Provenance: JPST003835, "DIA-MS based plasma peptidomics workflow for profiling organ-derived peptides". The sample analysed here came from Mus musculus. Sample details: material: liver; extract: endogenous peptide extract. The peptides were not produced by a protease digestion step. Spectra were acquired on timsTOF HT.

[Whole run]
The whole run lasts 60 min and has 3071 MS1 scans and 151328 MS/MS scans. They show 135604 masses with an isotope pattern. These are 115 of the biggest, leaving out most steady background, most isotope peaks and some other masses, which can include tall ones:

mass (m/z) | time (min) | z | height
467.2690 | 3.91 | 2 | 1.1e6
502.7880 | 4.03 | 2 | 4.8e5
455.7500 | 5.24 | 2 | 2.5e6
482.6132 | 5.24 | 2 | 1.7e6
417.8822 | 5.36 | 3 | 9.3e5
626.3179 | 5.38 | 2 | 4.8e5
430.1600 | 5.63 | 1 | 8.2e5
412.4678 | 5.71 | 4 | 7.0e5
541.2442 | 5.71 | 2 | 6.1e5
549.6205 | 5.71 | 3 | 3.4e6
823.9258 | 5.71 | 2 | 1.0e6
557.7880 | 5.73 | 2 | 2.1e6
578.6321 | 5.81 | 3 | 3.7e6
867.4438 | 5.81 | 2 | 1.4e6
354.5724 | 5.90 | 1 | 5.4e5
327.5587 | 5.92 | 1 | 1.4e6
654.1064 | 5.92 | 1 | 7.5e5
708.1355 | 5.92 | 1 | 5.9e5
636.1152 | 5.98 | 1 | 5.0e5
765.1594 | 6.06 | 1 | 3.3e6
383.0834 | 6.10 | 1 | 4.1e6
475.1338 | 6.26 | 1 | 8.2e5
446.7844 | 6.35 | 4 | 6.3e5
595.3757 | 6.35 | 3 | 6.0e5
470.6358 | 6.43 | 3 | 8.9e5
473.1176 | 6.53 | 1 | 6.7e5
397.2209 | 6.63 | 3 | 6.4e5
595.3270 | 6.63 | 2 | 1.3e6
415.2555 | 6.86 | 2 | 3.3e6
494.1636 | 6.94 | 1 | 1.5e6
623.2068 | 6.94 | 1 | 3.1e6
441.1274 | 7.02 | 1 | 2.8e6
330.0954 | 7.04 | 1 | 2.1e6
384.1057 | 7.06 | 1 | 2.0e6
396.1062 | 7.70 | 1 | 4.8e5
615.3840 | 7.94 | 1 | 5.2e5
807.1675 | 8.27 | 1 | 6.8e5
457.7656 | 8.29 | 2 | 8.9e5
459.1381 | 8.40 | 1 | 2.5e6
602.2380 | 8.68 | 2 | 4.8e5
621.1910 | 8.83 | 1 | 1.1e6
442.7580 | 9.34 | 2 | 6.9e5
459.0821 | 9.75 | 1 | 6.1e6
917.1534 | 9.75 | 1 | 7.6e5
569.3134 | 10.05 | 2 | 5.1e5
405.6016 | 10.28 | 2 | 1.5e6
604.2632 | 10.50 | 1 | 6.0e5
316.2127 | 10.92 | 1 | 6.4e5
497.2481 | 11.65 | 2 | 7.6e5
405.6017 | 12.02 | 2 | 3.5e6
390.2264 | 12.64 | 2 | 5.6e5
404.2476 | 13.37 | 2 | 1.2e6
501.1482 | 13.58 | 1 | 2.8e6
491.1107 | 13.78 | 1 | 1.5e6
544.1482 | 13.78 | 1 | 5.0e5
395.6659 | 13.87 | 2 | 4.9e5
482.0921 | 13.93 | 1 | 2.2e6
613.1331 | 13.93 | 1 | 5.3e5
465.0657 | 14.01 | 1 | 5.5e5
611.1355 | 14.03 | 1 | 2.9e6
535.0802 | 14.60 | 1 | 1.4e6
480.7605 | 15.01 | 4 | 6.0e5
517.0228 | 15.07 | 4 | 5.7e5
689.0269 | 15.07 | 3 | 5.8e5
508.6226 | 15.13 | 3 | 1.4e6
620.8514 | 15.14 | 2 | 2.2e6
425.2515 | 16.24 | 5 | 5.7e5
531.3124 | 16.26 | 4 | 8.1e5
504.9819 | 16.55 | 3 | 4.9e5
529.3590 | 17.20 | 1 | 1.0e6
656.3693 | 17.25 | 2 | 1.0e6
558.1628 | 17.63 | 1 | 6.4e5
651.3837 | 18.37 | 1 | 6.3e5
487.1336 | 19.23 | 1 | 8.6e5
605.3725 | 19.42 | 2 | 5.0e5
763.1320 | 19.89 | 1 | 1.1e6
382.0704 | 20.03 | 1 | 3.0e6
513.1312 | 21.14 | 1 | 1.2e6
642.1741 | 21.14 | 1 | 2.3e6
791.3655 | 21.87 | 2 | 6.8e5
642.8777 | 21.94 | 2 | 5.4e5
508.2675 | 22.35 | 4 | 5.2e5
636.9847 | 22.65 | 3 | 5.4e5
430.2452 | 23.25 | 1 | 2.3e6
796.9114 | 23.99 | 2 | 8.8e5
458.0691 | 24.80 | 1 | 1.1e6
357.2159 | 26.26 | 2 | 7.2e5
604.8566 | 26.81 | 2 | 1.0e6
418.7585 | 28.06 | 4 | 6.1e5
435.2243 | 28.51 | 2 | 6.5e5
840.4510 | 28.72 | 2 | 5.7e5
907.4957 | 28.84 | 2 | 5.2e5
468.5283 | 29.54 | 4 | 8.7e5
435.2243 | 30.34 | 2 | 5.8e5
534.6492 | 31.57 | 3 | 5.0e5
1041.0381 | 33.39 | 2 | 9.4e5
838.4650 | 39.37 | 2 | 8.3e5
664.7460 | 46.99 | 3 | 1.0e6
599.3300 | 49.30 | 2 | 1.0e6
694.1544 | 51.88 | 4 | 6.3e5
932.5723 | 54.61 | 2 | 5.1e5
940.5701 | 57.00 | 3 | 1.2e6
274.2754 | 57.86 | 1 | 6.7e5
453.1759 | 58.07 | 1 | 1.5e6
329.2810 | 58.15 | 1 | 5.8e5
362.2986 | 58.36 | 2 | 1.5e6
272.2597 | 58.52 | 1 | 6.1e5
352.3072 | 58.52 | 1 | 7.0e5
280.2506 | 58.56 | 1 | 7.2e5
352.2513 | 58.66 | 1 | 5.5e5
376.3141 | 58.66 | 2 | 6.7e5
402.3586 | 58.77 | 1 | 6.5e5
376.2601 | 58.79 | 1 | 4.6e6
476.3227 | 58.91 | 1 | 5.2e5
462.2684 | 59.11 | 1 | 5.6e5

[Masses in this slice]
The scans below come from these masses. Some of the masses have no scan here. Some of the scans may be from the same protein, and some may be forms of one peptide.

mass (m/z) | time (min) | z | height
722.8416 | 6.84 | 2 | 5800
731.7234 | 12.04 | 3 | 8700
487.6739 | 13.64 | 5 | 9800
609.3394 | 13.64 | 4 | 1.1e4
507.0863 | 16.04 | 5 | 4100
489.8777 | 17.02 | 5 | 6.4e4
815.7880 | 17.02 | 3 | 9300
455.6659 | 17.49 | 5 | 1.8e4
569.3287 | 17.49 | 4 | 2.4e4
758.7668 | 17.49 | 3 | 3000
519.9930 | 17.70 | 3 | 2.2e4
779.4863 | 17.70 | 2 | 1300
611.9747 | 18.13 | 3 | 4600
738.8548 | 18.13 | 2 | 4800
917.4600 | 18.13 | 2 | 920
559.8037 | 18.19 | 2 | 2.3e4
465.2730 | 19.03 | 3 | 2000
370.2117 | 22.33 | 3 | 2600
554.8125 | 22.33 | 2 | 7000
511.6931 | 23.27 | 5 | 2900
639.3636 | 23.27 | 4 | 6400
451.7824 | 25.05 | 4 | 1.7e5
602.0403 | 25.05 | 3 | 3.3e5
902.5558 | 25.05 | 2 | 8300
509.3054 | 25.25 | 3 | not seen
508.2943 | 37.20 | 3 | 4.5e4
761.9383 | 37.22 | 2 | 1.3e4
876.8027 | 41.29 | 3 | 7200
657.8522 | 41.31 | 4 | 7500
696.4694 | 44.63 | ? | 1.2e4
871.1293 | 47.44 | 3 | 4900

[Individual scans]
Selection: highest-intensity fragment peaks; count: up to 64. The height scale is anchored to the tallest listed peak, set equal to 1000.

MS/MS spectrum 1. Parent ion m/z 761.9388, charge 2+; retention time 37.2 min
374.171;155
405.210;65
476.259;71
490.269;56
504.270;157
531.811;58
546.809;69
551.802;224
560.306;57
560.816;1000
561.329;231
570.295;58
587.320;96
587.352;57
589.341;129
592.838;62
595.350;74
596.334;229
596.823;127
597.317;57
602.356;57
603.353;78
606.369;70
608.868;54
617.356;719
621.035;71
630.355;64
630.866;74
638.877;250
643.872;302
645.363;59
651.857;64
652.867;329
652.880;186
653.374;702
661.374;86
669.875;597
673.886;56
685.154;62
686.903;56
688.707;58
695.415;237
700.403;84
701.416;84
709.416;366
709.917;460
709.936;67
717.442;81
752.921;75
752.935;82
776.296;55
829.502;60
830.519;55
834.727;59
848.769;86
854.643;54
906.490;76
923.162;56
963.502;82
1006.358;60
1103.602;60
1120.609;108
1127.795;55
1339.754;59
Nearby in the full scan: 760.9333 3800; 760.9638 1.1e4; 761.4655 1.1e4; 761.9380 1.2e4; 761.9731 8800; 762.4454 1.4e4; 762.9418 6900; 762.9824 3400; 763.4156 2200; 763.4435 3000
ID: ALPGHLKPFETLLS, 99%
Fragment annotation: int(PFE) = 374.171, b(5) = 476.259, b(11)-H2O(2+) = 587.320, b(6) = 589.341, y(10)(2+) = 592.838, b(11)(2+) = 596.334, b(12)-H2O(2+) = 643.872, b(12)(2+) = 652.867, y(12)-NH3(2+) = 661.374, y(12)(2+) = 669.875, b(7)-NH3 = 700.403, b(13)(2+) = 709.416, b(13)(2+) M+1 = 709.917, b(7) = 717.442, parent-H2O(2+) = 752.935

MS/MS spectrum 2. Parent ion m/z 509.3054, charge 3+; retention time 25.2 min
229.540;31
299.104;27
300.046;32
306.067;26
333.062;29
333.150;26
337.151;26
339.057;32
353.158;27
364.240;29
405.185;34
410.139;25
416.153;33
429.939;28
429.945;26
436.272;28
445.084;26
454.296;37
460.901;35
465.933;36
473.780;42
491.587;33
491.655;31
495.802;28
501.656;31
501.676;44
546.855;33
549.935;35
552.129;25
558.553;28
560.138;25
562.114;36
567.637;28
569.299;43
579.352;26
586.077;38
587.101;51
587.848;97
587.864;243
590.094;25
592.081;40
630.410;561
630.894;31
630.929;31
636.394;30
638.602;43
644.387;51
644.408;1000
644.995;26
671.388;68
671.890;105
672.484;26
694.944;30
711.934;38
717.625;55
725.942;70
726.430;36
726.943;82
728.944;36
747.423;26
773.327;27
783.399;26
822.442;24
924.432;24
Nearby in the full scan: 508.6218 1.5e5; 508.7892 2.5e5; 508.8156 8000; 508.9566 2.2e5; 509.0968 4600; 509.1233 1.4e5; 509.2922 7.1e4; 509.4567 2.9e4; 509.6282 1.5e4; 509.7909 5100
ID: AILRHLGRSLGLYG, 90%
Fragment annotation: b(11)-NH3(2+) = 579.352, b(11)(2+) = 587.864, b(12)(2+) = 644.408, y(12)(2+) = 671.388, y(12)(2+) M+1 = 671.890, b(13)(2+) = 725.942, y(7)-H2O = 747.423, y(8) = 822.442

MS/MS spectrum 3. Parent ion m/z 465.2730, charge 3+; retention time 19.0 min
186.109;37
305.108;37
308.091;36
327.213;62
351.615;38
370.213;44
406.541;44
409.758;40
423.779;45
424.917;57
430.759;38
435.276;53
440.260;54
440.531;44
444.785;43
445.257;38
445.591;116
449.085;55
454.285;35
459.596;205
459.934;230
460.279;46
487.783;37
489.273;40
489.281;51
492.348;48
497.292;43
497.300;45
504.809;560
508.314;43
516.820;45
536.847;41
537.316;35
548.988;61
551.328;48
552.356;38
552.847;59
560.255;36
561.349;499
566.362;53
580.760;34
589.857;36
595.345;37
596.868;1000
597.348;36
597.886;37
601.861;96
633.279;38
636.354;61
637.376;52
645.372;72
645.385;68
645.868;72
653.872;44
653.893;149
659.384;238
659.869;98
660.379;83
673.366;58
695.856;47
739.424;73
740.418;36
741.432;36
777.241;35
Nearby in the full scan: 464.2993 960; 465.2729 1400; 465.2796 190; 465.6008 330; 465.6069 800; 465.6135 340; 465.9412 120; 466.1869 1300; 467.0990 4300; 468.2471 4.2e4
ID: SNAILRHLGRSLG, 99%
Fragment annotation: int(LGR) = 327.213, y(7)(2+) = 370.213, parent-NH3(3+) = 459.596, parent-NH3(3+) M+1 = 459.934, y(5) = 489.281, y(9)(2+) = 504.809, y(10)(2+) = 561.349, y(11)(2+) = 596.868, b(6)-H2O = 637.376, y(12)-NH3(2+) = 645.372, y(12)-NH3(2+) M+1 = 645.868, y(12)(2+) = 653.893, y(7) = 739.424

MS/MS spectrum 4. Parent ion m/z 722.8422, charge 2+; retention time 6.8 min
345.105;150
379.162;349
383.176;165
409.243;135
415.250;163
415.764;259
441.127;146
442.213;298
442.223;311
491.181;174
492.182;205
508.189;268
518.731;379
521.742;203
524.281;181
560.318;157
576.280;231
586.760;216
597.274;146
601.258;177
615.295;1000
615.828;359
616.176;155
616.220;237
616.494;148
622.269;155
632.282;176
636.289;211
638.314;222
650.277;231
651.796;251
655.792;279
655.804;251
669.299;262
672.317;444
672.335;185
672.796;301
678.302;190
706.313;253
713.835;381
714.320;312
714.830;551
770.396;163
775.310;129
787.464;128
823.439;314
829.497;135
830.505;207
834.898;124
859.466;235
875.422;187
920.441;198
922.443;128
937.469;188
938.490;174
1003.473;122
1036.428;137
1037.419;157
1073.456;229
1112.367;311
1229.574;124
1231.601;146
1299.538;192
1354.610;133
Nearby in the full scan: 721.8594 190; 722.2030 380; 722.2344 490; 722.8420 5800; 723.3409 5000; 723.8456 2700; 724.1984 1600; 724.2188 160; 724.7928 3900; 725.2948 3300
ID: TNYENGKNDYVK, 99%
Fragment annotation: b(3) = 379.162, y(3) = 409.243, b(4)-NH3 = 491.181, y(4) = 524.281, y(10)(2+) = 615.295, y(5) = 638.314, y(11)(2+) = 672.317, parent-H2O(2+) = 713.835, parent-NH3(2+) = 714.320, y(7) = 823.439, y(8)-NH3 = 920.441, y(8) = 937.469, b(9) = 1036.428, y(10) = 1229.574

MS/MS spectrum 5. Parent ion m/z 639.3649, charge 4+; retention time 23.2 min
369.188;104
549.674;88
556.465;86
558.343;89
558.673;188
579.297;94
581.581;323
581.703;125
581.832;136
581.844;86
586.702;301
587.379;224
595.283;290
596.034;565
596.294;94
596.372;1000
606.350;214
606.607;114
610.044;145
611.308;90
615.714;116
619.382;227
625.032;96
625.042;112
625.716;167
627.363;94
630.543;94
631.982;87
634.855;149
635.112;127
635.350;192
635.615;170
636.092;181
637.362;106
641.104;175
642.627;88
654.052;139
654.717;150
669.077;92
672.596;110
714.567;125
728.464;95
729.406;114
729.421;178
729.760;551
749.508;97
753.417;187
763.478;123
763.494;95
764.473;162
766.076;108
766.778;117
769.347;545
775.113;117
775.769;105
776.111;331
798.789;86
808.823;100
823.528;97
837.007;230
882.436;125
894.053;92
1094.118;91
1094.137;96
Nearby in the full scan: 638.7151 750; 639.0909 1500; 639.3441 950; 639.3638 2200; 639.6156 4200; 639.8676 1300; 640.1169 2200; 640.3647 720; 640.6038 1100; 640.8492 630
ID: AYVARLSARPKIKAFLSSPEHVN, 90%
Fragment annotation: y(3) = 369.188, b(15)(3+) = 558.343, y(5) = 595.283, b(16)(3+) = 596.034, b(16)(3+) M+1 = 596.372, b(17)(3+) = 625.042, parent-H2O(4+) = 634.855, parent-NH3(4+) = 635.112, b(18)(3+) = 654.052, b(20)(3+) = 729.421, b(14)(2+) = 763.478, y(7) = 769.347, b(21)(3+) = 775.113, b(15)(2+) = 837.007, y(8) = 882.436

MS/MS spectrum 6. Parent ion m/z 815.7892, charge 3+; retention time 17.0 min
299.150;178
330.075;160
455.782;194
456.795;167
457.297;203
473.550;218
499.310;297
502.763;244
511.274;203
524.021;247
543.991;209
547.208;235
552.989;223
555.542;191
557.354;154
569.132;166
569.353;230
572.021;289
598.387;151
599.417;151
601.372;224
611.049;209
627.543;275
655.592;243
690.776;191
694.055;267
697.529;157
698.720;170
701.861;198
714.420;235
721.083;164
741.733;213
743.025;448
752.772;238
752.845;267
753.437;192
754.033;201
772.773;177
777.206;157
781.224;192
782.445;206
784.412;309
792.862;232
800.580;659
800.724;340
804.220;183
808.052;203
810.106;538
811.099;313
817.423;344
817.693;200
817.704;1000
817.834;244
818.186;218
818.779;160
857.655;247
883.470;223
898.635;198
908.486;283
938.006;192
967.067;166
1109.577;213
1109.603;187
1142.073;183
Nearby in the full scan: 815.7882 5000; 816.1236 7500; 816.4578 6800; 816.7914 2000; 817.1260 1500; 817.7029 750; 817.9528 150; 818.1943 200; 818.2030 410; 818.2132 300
ID: ARPKIKAFLSSPEHVNRPINGN, 60%
Fragment annotation: b(8)(2+) = 456.795, y(7) = 784.412, parent-NH3(3+) = 810.106, y(8) = 883.470, y(20)(2+) = 1109.603

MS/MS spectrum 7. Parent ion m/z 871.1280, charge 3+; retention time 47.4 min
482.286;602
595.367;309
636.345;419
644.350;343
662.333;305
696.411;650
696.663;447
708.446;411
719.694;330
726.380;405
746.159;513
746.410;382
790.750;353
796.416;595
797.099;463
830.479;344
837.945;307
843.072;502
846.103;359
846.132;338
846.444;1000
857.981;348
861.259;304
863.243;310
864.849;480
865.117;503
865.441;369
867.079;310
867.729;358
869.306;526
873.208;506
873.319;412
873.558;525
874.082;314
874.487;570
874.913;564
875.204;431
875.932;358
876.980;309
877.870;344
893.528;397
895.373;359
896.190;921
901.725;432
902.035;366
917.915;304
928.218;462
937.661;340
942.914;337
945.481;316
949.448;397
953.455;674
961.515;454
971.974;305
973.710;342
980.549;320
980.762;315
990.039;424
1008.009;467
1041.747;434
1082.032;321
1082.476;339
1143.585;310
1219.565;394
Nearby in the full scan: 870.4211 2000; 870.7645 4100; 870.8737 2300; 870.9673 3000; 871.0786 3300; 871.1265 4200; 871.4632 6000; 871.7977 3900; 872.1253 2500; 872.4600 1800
ID: (pyro)-QLPKFEDGDLTLYQSNAILRHLG, 90%
Fragment annotation: y(4) = 482.286, y(5) = 595.367, y(11)(2+) = 636.345, b(12)-NH3(2+) = 662.333, y(6) = 708.446, b(6) = 726.380, y(21)(3+) = 796.416, parent-H2O(3+) = 865.117, parent-NH3(3+) = 865.441, y(16)-H2O(2+) = 876.980, y(8) = 893.528, y(9) = 980.549, y(18)(2+) = 1008.009, b(20)(2+) = 1143.585

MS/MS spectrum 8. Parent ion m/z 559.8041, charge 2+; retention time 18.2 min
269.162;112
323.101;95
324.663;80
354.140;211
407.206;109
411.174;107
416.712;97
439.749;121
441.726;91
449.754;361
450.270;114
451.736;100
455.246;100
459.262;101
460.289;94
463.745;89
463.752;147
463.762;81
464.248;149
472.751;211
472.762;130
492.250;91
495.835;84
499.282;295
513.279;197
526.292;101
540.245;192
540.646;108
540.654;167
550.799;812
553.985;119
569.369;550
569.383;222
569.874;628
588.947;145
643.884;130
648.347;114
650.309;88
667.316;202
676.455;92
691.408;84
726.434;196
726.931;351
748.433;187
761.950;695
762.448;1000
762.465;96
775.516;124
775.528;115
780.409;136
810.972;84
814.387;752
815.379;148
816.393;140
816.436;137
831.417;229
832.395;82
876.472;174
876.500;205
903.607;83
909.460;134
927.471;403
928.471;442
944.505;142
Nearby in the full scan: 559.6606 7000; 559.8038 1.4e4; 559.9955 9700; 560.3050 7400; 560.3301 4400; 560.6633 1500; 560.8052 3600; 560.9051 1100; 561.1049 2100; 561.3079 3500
ID: QNQGGKAFIVG, 99%
Fragment annotation: b(3)-NH3 = 354.140, b(8)-H2O(2+) = 407.206, b(9)-H2O(2+) = 463.745, b(9)(2+) = 472.751, b(10)-H2O(2+) = 513.279, parent-H2O(2+) = 550.799, b(7)-NH3 = 667.316, y(7) = 691.408, y(8) = 748.433, b(8)-NH3 = 814.387, b(8) = 831.417, y(9) = 876.500, b(9)-NH3 = 927.471, b(9)-NH3 M+1 = 928.471, b(9) = 944.505

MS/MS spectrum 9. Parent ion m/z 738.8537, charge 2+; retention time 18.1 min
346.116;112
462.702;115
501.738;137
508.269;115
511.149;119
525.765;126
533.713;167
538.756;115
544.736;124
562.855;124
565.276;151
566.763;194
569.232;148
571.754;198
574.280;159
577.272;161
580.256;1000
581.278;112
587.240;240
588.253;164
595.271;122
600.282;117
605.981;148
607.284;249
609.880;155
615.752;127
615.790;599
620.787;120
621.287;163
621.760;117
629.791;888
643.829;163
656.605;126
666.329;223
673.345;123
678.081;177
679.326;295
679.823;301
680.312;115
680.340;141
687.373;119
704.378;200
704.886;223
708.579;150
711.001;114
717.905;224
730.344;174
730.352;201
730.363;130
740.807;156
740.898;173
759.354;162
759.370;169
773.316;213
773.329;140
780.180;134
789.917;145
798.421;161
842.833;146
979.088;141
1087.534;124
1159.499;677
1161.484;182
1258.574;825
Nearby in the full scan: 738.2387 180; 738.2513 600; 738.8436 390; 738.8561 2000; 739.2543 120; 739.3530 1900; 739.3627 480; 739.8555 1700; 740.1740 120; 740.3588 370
ID: ADQGQSWKEEVVT, 90%
Fragment annotation: b(6)-H2O = 569.232, b(10)(2+) = 580.256, b(6) = 587.240, b(11)-H2O(2+) = 620.787, b(11)-NH3(2+) = 621.287, b(11)(2+) = 629.791, b(12)(2+) = 679.326, b(12)(2+) M+1 = 679.823, y(6) = 704.378, parent-NH3(2+) = 730.344, b(7) = 773.316, y(9)-H2O = 1087.534, b(10) = 1159.499, b(11) = 1258.574

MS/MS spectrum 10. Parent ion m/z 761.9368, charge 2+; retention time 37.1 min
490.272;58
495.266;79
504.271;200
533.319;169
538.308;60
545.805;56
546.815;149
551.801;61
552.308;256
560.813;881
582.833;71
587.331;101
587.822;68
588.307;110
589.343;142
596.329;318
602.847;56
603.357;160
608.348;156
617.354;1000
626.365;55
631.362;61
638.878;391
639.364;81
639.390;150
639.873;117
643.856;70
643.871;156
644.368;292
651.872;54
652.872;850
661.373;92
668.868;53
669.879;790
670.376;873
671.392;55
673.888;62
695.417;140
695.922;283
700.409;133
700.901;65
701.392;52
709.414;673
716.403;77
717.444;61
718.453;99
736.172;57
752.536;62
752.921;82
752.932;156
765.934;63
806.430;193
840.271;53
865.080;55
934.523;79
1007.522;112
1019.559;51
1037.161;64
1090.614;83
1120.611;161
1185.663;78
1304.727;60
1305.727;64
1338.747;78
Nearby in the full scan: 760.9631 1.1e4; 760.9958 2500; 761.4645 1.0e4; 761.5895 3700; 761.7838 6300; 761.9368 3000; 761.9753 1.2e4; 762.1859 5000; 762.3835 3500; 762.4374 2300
The same precursor as scan 1 and at about the same time. The peaks in common include that scan's b(6), b(7), b(11)(2+), b(12)(2+), b(13)(2+) and y(12)(2+).
ID: ALPGHLKPFETLLS, 99%
Fragment annotation: int(PGHLK) = 533.319, b(10)(2+) = 545.805, b(11)-H2O(2+) = 587.331, b(11)-NH3(2+) = 587.822, int(PFETL) = 588.307, b(6) = 589.343, b(11)(2+) = 596.329, b(12)-H2O(2+) = 643.871, b(12)-NH3(2+) = 644.368, b(12)(2+) = 652.872, y(12)-NH3(2+) = 661.373, y(12)(2+) = 669.879, y(12)(2+) M+1 = 670.376, b(7)-NH3 = 700.409, b(13)-NH3(2+) = 700.901, int(PFETLL) = 701.392, b(13)(2+) = 709.414, b(7) = 717.444, parent-H2O(2+) = 752.932, y(7) = 806.430, y(8) = 934.523, b(10) = 1090.614, b(12) = 1304.727, b(12) M+1 = 1305.727, y(12) = 1338.747

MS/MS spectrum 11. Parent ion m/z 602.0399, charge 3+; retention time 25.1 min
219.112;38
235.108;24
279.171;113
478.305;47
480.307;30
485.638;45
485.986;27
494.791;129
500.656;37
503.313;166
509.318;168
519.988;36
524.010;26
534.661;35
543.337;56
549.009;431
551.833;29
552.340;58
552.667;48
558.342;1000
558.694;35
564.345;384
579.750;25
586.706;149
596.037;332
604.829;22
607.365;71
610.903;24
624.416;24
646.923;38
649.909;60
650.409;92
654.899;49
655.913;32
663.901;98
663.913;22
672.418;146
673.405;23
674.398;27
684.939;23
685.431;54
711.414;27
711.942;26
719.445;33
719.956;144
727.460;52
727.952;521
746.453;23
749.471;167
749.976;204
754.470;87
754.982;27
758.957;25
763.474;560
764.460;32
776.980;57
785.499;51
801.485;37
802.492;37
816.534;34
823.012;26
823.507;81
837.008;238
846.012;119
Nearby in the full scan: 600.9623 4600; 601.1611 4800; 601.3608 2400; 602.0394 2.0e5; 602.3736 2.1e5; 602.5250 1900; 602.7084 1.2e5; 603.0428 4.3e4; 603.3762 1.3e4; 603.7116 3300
ID: AYVARLSARPKIKAFL, 99%
Fragment annotation: b(2) = 235.108, y(2) = 279.171, y(4) = 478.305, b(9)(2+) = 494.791, parent-H2O(3+) = 596.037, b(11)(2+) = 607.365, b(12)-H2O(2+) = 654.899, b(12)(2+) = 663.901, b(6) = 674.398, b(13)-NH3(2+) = 719.445, y(13)-NH3(2+) = 727.460, b(13)(2+) = 727.952, b(14)-H2O(2+) = 754.470, b(14)(2+) = 763.474, y(14)-NH3(2+) = 776.980, y(14)(2+) = 785.499, y(7) = 816.534, b(15)(2+) = 837.008

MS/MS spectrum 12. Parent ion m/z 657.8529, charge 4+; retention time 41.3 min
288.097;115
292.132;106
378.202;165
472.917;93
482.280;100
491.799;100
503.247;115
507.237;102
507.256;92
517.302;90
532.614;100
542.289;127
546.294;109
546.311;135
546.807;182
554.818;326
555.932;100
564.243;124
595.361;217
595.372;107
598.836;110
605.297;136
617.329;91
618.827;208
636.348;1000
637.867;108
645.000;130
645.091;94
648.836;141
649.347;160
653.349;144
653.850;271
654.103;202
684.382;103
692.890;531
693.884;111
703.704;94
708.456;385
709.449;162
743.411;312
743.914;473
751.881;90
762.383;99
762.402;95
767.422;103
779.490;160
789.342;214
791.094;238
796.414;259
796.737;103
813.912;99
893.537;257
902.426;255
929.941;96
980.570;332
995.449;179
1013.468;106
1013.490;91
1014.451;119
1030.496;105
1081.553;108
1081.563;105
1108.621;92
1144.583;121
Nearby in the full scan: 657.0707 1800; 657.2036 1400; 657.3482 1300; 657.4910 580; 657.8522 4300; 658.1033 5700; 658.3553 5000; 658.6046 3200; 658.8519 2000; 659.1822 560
Against scan 7, this peptide measures about 17.02 Da heavier. Shared peaks include that scan's y(4), y(5), y(6), y(8), y(9), y(11)(2+) and y(21)(3+). Shifted by that mass: scan 7's b(6) to 743.411.
ID: QLPKFEDGDLTLYQSNAILRHLG, 99%
Fragment annotation: int(YQ) = 292.132, int(TLY) = 378.202, y(4) = 482.280, b(9)-NH3(2+) = 507.237, y(10)(2+) = 554.818, y(5) = 595.372, y(11)(2+) = 636.348, parent-H2O(4+) = 653.349, y(12)-NH3(2+) = 684.382, y(12)(2+) = 692.890, y(6) = 708.456, b(6) = 743.411, b(13)-H2O(2+) = 751.881, y(7) = 779.490, y(21)(3+) = 796.414, y(8) = 893.537, y(9) = 980.570, b(9)-NH3 = 1013.468, b(9) = 1030.496, y(19)(2+) = 1081.553, y(10) = 1108.621

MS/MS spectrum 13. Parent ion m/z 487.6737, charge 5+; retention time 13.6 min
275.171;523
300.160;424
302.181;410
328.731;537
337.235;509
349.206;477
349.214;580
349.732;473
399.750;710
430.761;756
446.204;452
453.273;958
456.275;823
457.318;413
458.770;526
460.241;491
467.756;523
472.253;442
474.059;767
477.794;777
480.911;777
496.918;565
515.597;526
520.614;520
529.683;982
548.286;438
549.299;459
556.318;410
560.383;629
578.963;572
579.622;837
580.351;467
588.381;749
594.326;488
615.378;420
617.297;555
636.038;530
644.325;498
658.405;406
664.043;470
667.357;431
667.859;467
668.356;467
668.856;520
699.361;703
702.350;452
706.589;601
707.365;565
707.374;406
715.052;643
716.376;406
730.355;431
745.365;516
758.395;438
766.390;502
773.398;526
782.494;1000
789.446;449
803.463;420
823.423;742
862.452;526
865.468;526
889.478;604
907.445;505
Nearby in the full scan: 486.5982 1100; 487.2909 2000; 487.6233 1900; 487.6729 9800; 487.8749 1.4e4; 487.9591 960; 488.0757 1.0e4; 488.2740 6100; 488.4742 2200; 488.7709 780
ID: KIKAFLSSPEHVNRPINGNGKQ, 90%
Fragment annotation: y(2) = 275.171, b(9)-H2O(2+) = 477.794, y(14)(3+) = 520.614, y(10)(2+) = 549.299, b(5) = 588.381, y(6) = 617.297, y(12)(2+) = 667.357, y(12)(2+) M+1 = 667.859, y(12)(2+) M+2 = 668.356, y(12)(2+) M+3 = 668.856

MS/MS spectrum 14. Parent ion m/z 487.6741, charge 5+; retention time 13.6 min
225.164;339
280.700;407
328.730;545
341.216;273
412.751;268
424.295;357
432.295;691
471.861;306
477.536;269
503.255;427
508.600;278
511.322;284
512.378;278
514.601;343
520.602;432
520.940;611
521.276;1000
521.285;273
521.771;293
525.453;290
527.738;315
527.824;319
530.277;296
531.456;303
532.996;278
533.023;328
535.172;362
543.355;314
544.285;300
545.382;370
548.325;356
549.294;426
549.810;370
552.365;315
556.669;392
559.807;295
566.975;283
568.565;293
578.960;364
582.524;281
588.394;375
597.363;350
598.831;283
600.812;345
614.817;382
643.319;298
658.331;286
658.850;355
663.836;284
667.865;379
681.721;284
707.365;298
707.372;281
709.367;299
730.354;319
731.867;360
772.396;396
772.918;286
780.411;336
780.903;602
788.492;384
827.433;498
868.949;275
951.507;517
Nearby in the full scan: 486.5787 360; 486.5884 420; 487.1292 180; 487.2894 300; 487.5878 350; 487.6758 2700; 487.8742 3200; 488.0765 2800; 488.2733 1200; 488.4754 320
The same precursor as scan 13 and at about the same time. Shared peaks include that scan's b(5), y(10)(2+) and y(14)(3+).
ID: KIKAFLSSPEHVNRPINGNGKQ, 90%
Fragment annotation: b(2)-NH3 = 225.164, b(4)-NH3 = 424.295, y(5) = 503.255, y(14)(3+) = 520.602, y(14)(3+) M+1 = 520.940, y(14)(3+) M+2 = 521.276, y(10)(2+) = 549.294, b(5) = 588.394, y(11)(2+) = 598.831, y(12)-NH3(2+) = 658.850, y(13)(2+) = 731.867, y(14)(2+) = 780.411, b(7) = 788.492, y(8) = 827.433

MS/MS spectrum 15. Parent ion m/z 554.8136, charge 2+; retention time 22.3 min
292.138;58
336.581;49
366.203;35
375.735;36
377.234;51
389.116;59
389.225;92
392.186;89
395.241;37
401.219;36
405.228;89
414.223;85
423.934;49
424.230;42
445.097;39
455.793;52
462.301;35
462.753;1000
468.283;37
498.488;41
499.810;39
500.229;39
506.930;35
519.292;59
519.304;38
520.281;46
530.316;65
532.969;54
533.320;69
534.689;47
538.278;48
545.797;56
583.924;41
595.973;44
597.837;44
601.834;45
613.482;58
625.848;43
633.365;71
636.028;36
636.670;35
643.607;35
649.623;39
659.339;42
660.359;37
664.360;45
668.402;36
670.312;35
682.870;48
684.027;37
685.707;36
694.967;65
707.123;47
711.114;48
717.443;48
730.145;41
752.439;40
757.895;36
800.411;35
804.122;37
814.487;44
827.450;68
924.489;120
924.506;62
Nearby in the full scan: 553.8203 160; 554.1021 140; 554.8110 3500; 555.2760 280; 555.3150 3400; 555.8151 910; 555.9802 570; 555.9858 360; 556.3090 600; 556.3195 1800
Relative to scan 10, this peptide measures about 414.25 Da lighter. Shared peaks include that scan's b(7). Moved by the same mass, divided by the ion's charge: scan 10's y(7) to 392.186 (y(3) here), y(8) to 520.281 (y(4) here), y(12) to 924.489 (y(8) here), y(12)(2+) to 462.753 (y(8)(2+) here).
ID: ALPGHLKPFE, 99%
Fragment annotation: y(3) = 392.186, int(LPGH) = 405.228, y(7)(2+) = 414.223, y(8)(2+) = 462.753, y(9)(2+) = 519.292, y(4) = 520.281, int(PGHLK) = 533.320, parent-H2O(2+) = 545.797, y(5) = 633.365, b(7) = 717.443, b(8) = 814.487, y(7) = 827.450, y(8) = 924.489

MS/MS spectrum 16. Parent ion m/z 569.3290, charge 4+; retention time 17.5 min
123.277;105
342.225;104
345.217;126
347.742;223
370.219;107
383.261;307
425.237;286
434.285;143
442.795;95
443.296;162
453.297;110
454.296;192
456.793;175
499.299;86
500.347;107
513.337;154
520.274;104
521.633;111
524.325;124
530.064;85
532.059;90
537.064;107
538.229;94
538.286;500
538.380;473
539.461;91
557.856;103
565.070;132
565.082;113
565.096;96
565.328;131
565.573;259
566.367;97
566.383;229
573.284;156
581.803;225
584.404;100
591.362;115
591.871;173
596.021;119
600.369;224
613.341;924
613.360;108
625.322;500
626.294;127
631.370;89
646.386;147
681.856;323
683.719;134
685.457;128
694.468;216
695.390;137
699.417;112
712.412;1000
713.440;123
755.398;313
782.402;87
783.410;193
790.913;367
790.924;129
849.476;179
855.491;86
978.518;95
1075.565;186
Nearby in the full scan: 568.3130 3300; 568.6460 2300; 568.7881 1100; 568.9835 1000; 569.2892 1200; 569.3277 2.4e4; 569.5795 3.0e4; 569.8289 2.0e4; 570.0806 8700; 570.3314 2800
ID: ARPKIKAFLSSPEHVNRPIN, 99%
Fragment annotation: b(6)(2+) = 347.742, int(VNR) = 370.219, b(7)(2+) = 383.261, y(7)(2+) = 425.237, b(4) = 453.297, b(8)(2+) = 456.793, y(4) = 499.299, b(9)(2+) = 513.337, b(14)(3+) = 521.633, y(9)(2+) = 538.286, a(5) = 538.380, parent-NH3(4+) = 565.070, b(5) = 566.383, y(10)-NH3(2+) = 573.284, y(10)(2+) = 581.803, b(11)-H2O(2+) = 591.362, b(11)(2+) = 600.369, y(5) = 613.341, y(11)(2+) = 625.322, y(12)(2+) = 681.856, b(6) = 694.468, y(6)-NH3 = 695.390, y(6) = 712.412, y(13)(2+) = 755.398, y(14)-NH3(2+) = 782.402, y(14)(2+) = 790.913, y(7) = 849.476, y(8) = 978.518, y(9) = 1075.565

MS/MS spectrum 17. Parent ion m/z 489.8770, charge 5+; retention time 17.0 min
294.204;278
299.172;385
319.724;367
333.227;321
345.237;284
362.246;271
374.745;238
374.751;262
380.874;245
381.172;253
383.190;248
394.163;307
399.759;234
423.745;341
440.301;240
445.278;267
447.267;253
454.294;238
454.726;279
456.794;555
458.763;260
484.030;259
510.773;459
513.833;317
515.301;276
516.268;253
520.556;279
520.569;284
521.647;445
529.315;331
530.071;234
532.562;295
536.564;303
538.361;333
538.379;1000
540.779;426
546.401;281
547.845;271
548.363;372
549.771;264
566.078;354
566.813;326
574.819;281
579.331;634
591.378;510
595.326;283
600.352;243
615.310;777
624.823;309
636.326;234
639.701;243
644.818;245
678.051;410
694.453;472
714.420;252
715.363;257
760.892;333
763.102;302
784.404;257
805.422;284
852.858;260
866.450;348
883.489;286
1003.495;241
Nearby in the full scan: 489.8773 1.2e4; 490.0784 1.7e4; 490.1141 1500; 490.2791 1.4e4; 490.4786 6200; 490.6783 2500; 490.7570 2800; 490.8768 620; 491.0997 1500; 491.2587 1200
Relative to scan 16, the neutral mass is about 171.06 Da heavier. The peaks in common include scan 16's b(8)(2+). Shifted by that mass, divided by the ion's charge: scan 16's y(5) to 784.404 (y(7) here), y(6) to 883.489 (y(8) here), y(7)(2+) to 510.773 (y(9)(2+) here).
ID: ARPKIKAFLSSPEHVNRPINGN, 60%
Fragment annotation: b(7)-NH3(2+) = 374.745, b(8)(2+) = 456.794, y(9)(2+) = 510.773, b(10)-H2O(2+) = 547.845, b(5)-H2O = 548.363, y(11)-NH3(2+) = 615.310, y(7) = 784.404, y(8)-NH3 = 866.450, y(8) = 883.489, y(9)-NH3 = 1003.495

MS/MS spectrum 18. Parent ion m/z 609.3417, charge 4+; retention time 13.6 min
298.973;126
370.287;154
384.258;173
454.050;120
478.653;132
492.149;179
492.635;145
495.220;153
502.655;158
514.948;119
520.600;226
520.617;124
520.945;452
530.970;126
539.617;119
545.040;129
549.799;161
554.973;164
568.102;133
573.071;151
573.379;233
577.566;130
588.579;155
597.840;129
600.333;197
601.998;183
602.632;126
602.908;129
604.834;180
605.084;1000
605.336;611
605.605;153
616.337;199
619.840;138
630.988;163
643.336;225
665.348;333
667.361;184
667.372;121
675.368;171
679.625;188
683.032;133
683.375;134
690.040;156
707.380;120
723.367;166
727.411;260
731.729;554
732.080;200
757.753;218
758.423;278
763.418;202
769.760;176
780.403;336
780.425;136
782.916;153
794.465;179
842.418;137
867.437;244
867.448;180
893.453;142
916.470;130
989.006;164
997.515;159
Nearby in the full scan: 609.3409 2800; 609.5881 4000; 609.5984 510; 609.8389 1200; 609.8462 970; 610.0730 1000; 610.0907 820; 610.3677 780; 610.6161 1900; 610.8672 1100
ID: KIKAFLSSPEHVNRPINGNGKQ, 90%
Fragment annotation: b(3) = 370.287, y(14)(3+) = 520.600, parent-H2O(4+) = 604.834, parent-NH3(4+) = 605.084, parent-NH3(4+) M+1 = 605.336, b(11)(2+) = 619.840, y(18)(3+) = 665.348, y(12)(2+) = 667.361, y(13)-NH3(2+) = 723.367, y(20)(3+) = 731.729, b(21)(3+) = 763.418, y(14)(2+) = 780.403, y(16)(2+) = 867.437, y(18)-NH3(2+) = 989.006, y(18)(2+) = 997.515

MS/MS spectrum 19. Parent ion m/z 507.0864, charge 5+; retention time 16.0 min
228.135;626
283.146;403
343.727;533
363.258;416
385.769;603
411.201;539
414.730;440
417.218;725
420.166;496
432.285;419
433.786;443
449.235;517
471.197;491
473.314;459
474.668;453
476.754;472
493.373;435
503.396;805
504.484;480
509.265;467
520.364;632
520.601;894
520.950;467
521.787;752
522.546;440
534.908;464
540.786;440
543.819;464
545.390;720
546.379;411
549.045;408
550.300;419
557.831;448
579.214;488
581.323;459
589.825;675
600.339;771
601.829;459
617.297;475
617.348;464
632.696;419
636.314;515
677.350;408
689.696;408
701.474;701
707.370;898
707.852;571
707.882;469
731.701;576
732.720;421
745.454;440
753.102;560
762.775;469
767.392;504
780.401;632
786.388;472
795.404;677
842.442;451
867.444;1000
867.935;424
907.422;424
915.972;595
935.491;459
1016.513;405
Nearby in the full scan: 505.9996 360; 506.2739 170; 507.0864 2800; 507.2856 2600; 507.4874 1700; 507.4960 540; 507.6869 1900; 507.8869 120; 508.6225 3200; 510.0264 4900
Compared with scan 18, the neutral mass is about 97.06 Da heavier. Recurring here: that scan's y(14)(2+), y(14)(3+) and y(16)(2+).
ID: PKIKAFLSSPEHVNRPINGNGKQ, 60%
Fragment annotation: b(5)-H2O = 520.364, y(14)(3+) = 520.601, y(10)-NH3(2+) = 540.786, y(6) = 617.297, y(14)(2+) = 780.401, y(16)(2+) = 867.444

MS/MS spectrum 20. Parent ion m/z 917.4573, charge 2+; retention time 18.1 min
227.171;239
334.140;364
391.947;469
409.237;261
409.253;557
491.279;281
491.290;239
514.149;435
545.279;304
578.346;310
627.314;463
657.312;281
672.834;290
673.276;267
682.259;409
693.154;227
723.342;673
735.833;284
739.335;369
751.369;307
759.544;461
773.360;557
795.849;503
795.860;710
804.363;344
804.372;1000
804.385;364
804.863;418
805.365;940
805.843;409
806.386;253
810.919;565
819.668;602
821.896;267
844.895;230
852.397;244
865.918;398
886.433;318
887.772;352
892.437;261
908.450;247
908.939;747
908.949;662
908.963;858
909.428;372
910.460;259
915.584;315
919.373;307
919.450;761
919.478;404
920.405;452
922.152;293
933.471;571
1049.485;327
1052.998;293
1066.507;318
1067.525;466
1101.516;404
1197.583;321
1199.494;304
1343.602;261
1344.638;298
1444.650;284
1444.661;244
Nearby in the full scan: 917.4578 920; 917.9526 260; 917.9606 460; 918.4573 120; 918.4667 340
ID: LIYTNYENGKNDYVK, 90%
Fragment annotation: b(2) = 227.171, y(3) = 409.237, b(4) = 491.290, b(6)-NH3 = 751.369, y(13)-NH3(2+) = 795.860, y(13)(2+) = 804.372, y(7)-NH3 = 806.386, y(14)-NH3(2+) = 852.397, parent-H2O(2+) = 908.450, parent-NH3(2+) = 908.939, y(8)-H2O = 919.450, y(9)-NH3 = 1049.485, y(9) = 1066.507, y(11) = 1343.602, y(12) = 1444.661

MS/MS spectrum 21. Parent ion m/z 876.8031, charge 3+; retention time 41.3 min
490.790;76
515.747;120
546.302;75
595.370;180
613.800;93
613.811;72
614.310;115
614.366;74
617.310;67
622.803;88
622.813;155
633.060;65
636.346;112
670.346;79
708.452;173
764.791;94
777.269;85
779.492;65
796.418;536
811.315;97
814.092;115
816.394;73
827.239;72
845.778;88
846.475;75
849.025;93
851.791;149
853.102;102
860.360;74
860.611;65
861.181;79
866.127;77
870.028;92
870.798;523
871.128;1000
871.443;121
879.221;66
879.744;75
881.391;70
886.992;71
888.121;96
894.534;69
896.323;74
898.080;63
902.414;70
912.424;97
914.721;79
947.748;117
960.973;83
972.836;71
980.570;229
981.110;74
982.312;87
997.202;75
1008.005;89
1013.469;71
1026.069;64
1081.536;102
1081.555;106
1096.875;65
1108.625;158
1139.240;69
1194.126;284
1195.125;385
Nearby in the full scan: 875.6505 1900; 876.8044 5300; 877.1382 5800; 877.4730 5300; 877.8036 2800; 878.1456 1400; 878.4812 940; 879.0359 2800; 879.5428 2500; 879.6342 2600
The same neutral mass as scan 12, in a different charge state and at about the same time. Shared peaks include scan 12's y(5), y(6), y(7), y(9), y(10), y(11)(2+), y(19)(2+) and y(21)(3+).
ID: QLPKFEDGDLTLYQSNAILRHLG, 99%
Fragment annotation: y(9)(2+) = 490.790, b(9)(2+) = 515.747, y(10)-NH3(2+) = 546.302, y(5) = 595.370, b(11)-H2O(2+) = 613.811, b(5) = 614.366, b(11)(2+) = 622.813, y(11)(2+) = 636.346, b(12)-H2O(2+) = 670.346, y(6) = 708.452, y(7) = 779.492, y(21)(3+) = 796.418, b(14)-NH3(2+) = 816.394, parent-H2O(3+) = 870.798, parent-NH3(3+) = 871.128, b(17)(2+) = 960.973, y(9) = 980.570, y(18)(2+) = 1008.005, b(9)-NH3 = 1013.469, y(19)(2+) = 1081.555, y(10) = 1108.625, y(21)(2+) = 1194.126

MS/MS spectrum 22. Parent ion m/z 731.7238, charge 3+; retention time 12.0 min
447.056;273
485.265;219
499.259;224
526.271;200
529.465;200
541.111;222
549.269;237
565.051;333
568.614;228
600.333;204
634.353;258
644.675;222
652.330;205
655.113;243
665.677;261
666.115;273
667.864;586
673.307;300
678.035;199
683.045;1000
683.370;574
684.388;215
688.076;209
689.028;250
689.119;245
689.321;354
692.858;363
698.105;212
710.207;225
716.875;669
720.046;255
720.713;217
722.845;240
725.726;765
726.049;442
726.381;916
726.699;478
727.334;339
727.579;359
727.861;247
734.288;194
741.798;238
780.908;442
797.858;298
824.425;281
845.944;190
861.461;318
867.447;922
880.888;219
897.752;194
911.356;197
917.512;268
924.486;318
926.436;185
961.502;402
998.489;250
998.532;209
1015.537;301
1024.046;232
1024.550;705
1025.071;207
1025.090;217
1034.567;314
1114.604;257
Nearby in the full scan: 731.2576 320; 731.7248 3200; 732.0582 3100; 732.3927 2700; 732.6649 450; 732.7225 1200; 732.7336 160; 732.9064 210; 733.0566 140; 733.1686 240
ID: KAFLSSPEHVNRPINGNGKQ, 90%
Fragment annotation: b(9)(2+) = 499.259, b(6) = 634.353, y(19)(3+) = 689.028, parent-H2O(3+) = 725.726, parent-NH3(3+) = 726.049, parent-NH3(3+) M+1 = 726.381, b(15)(2+) = 845.944, y(16)(2+) = 867.447, b(19)-NH3(2+) = 1015.537, b(19)(2+) = 1024.046

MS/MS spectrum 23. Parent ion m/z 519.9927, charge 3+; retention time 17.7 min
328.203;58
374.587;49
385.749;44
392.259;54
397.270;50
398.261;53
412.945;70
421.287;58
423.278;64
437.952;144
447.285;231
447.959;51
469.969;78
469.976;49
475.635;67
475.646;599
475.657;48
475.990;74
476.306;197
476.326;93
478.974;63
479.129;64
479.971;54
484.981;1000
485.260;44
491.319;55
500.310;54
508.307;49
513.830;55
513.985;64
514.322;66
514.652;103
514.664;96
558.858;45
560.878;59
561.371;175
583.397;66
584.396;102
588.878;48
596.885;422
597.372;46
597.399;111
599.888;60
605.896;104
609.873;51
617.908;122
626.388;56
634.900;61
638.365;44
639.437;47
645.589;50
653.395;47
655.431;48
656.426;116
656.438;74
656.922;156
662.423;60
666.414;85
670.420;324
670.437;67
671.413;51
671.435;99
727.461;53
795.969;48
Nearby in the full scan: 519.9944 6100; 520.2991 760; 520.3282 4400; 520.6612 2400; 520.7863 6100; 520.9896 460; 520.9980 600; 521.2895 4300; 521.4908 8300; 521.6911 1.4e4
ID: ARLSARPKIKAFLS, 90%
Fragment annotation: b(6)(2+) = 328.203, parent-H2O(3+) = 513.985, parent-NH3(3+) = 514.322, parent-NH3(3+) M+1 = 514.652, b(10)(2+) = 561.371, b(11)(2+) = 596.885, b(6)-NH3 = 638.365, y(12)-H2O(2+) = 656.922, b(12)(2+) = 670.420

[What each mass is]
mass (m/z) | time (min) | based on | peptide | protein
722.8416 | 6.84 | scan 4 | TNYENGKNDYVK | Gstp1
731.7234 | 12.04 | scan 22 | KAFLSSPEHVNRPINGNGKQ | Gstp1 (or a close relative)
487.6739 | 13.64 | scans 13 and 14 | KIKAFLSSPEHVNRPINGNGKQ | Gstp1 (or a close relative)
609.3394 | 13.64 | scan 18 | KIKAFLSSPEHVNRPINGNGKQ | Gstp1 (or a close relative)
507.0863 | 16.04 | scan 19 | PKIKAFLSSPEHVNRPINGNGKQ (uncertain) | Gstp1 (or a close relative), if the peptide is right
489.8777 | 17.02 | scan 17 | ARPKIKAFLSSPEHVNRPINGN (uncertain) | Gstp1 (or a close relative), if the peptide is right
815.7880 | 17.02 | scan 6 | ARPKIKAFLSSPEHVNRPINGN (uncertain) | Gstp1 (or a close relative), if the peptide is right
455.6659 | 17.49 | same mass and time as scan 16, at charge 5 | ARPKIKAFLSSPEHVNRPIN | Gstp1 (or a close relative)
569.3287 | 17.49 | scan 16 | ARPKIKAFLSSPEHVNRPIN | Gstp1 (or a close relative)
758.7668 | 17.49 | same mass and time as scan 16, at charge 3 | ARPKIKAFLSSPEHVNRPIN | Gstp1 (or a close relative)
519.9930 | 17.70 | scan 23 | ARLSARPKIKAFLS | Gstp1 (or a close relative)
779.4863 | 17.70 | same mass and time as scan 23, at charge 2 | ARLSARPKIKAFLS | Gstp1 (or a close relative)
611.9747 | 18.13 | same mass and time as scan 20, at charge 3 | LIYTNYENGKNDYVK | Gstp1
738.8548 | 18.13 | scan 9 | ADQGQSWKEEVVT | Gstp1 (or a close relative)
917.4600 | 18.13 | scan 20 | LIYTNYENGKNDYVK | Gstp1
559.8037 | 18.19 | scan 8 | QNQGGKAFIVG | Gstp1 (or a close relative)
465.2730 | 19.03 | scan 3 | SNAILRHLGRSLG | Gstp1 (or a close relative)
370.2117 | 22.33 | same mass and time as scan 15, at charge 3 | ALPGHLKPFE | Gstp1 (or a close relative)
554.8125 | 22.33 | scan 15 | ALPGHLKPFE | Gstp1 (or a close relative)
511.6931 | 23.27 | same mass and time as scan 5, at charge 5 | AYVARLSARPKIKAFLSSPEHVN | Gstp1 (or a close relative)
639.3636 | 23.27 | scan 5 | AYVARLSARPKIKAFLSSPEHVN | Gstp1 (or a close relative)
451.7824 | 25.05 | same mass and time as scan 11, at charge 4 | AYVARLSARPKIKAFL | Gstp1 (or a close relative)
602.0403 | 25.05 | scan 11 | AYVARLSARPKIKAFL | Gstp1 (or a close relative)
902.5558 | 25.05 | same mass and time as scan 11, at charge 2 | AYVARLSARPKIKAFL | Gstp1 (or a close relative)
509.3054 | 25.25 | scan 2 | AILRHLGRSLGLYG | Gstp1 (or a close relative)
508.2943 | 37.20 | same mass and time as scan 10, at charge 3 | ALPGHLKPFETLLS | Gstp1 (or a close relative)
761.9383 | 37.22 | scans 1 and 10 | ALPGHLKPFETLLS | Gstp1 (or a close relative)
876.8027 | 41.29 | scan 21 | QLPKFEDGDLTLYQSNAILRHLG | Gstp1 (or a close relative)
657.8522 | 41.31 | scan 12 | QLPKFEDGDLTLYQSNAILRHLG | Gstp1 (or a close relative)
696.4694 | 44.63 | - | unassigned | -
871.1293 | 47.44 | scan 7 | (pyro)-QLPKFEDGDLTLYQSNAILRHLG | Gstp1 (or a close relative)

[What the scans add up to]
- Scans 1, 2, 3, 4, 5, 7, 8, 9, 10, 11, 12, 13, 14, 15, 16, 18, 20, 21, 22 and 23: 15 peptides of Glutathione S-transferase P 1 (Gstp1, P19157). These scans cover residues 23-35, 52-81, 107-146 and 179-210 of its 210 residues. 13 of the peptides could also come from a close relative. Scans 6, 17 and 19 may belong here too.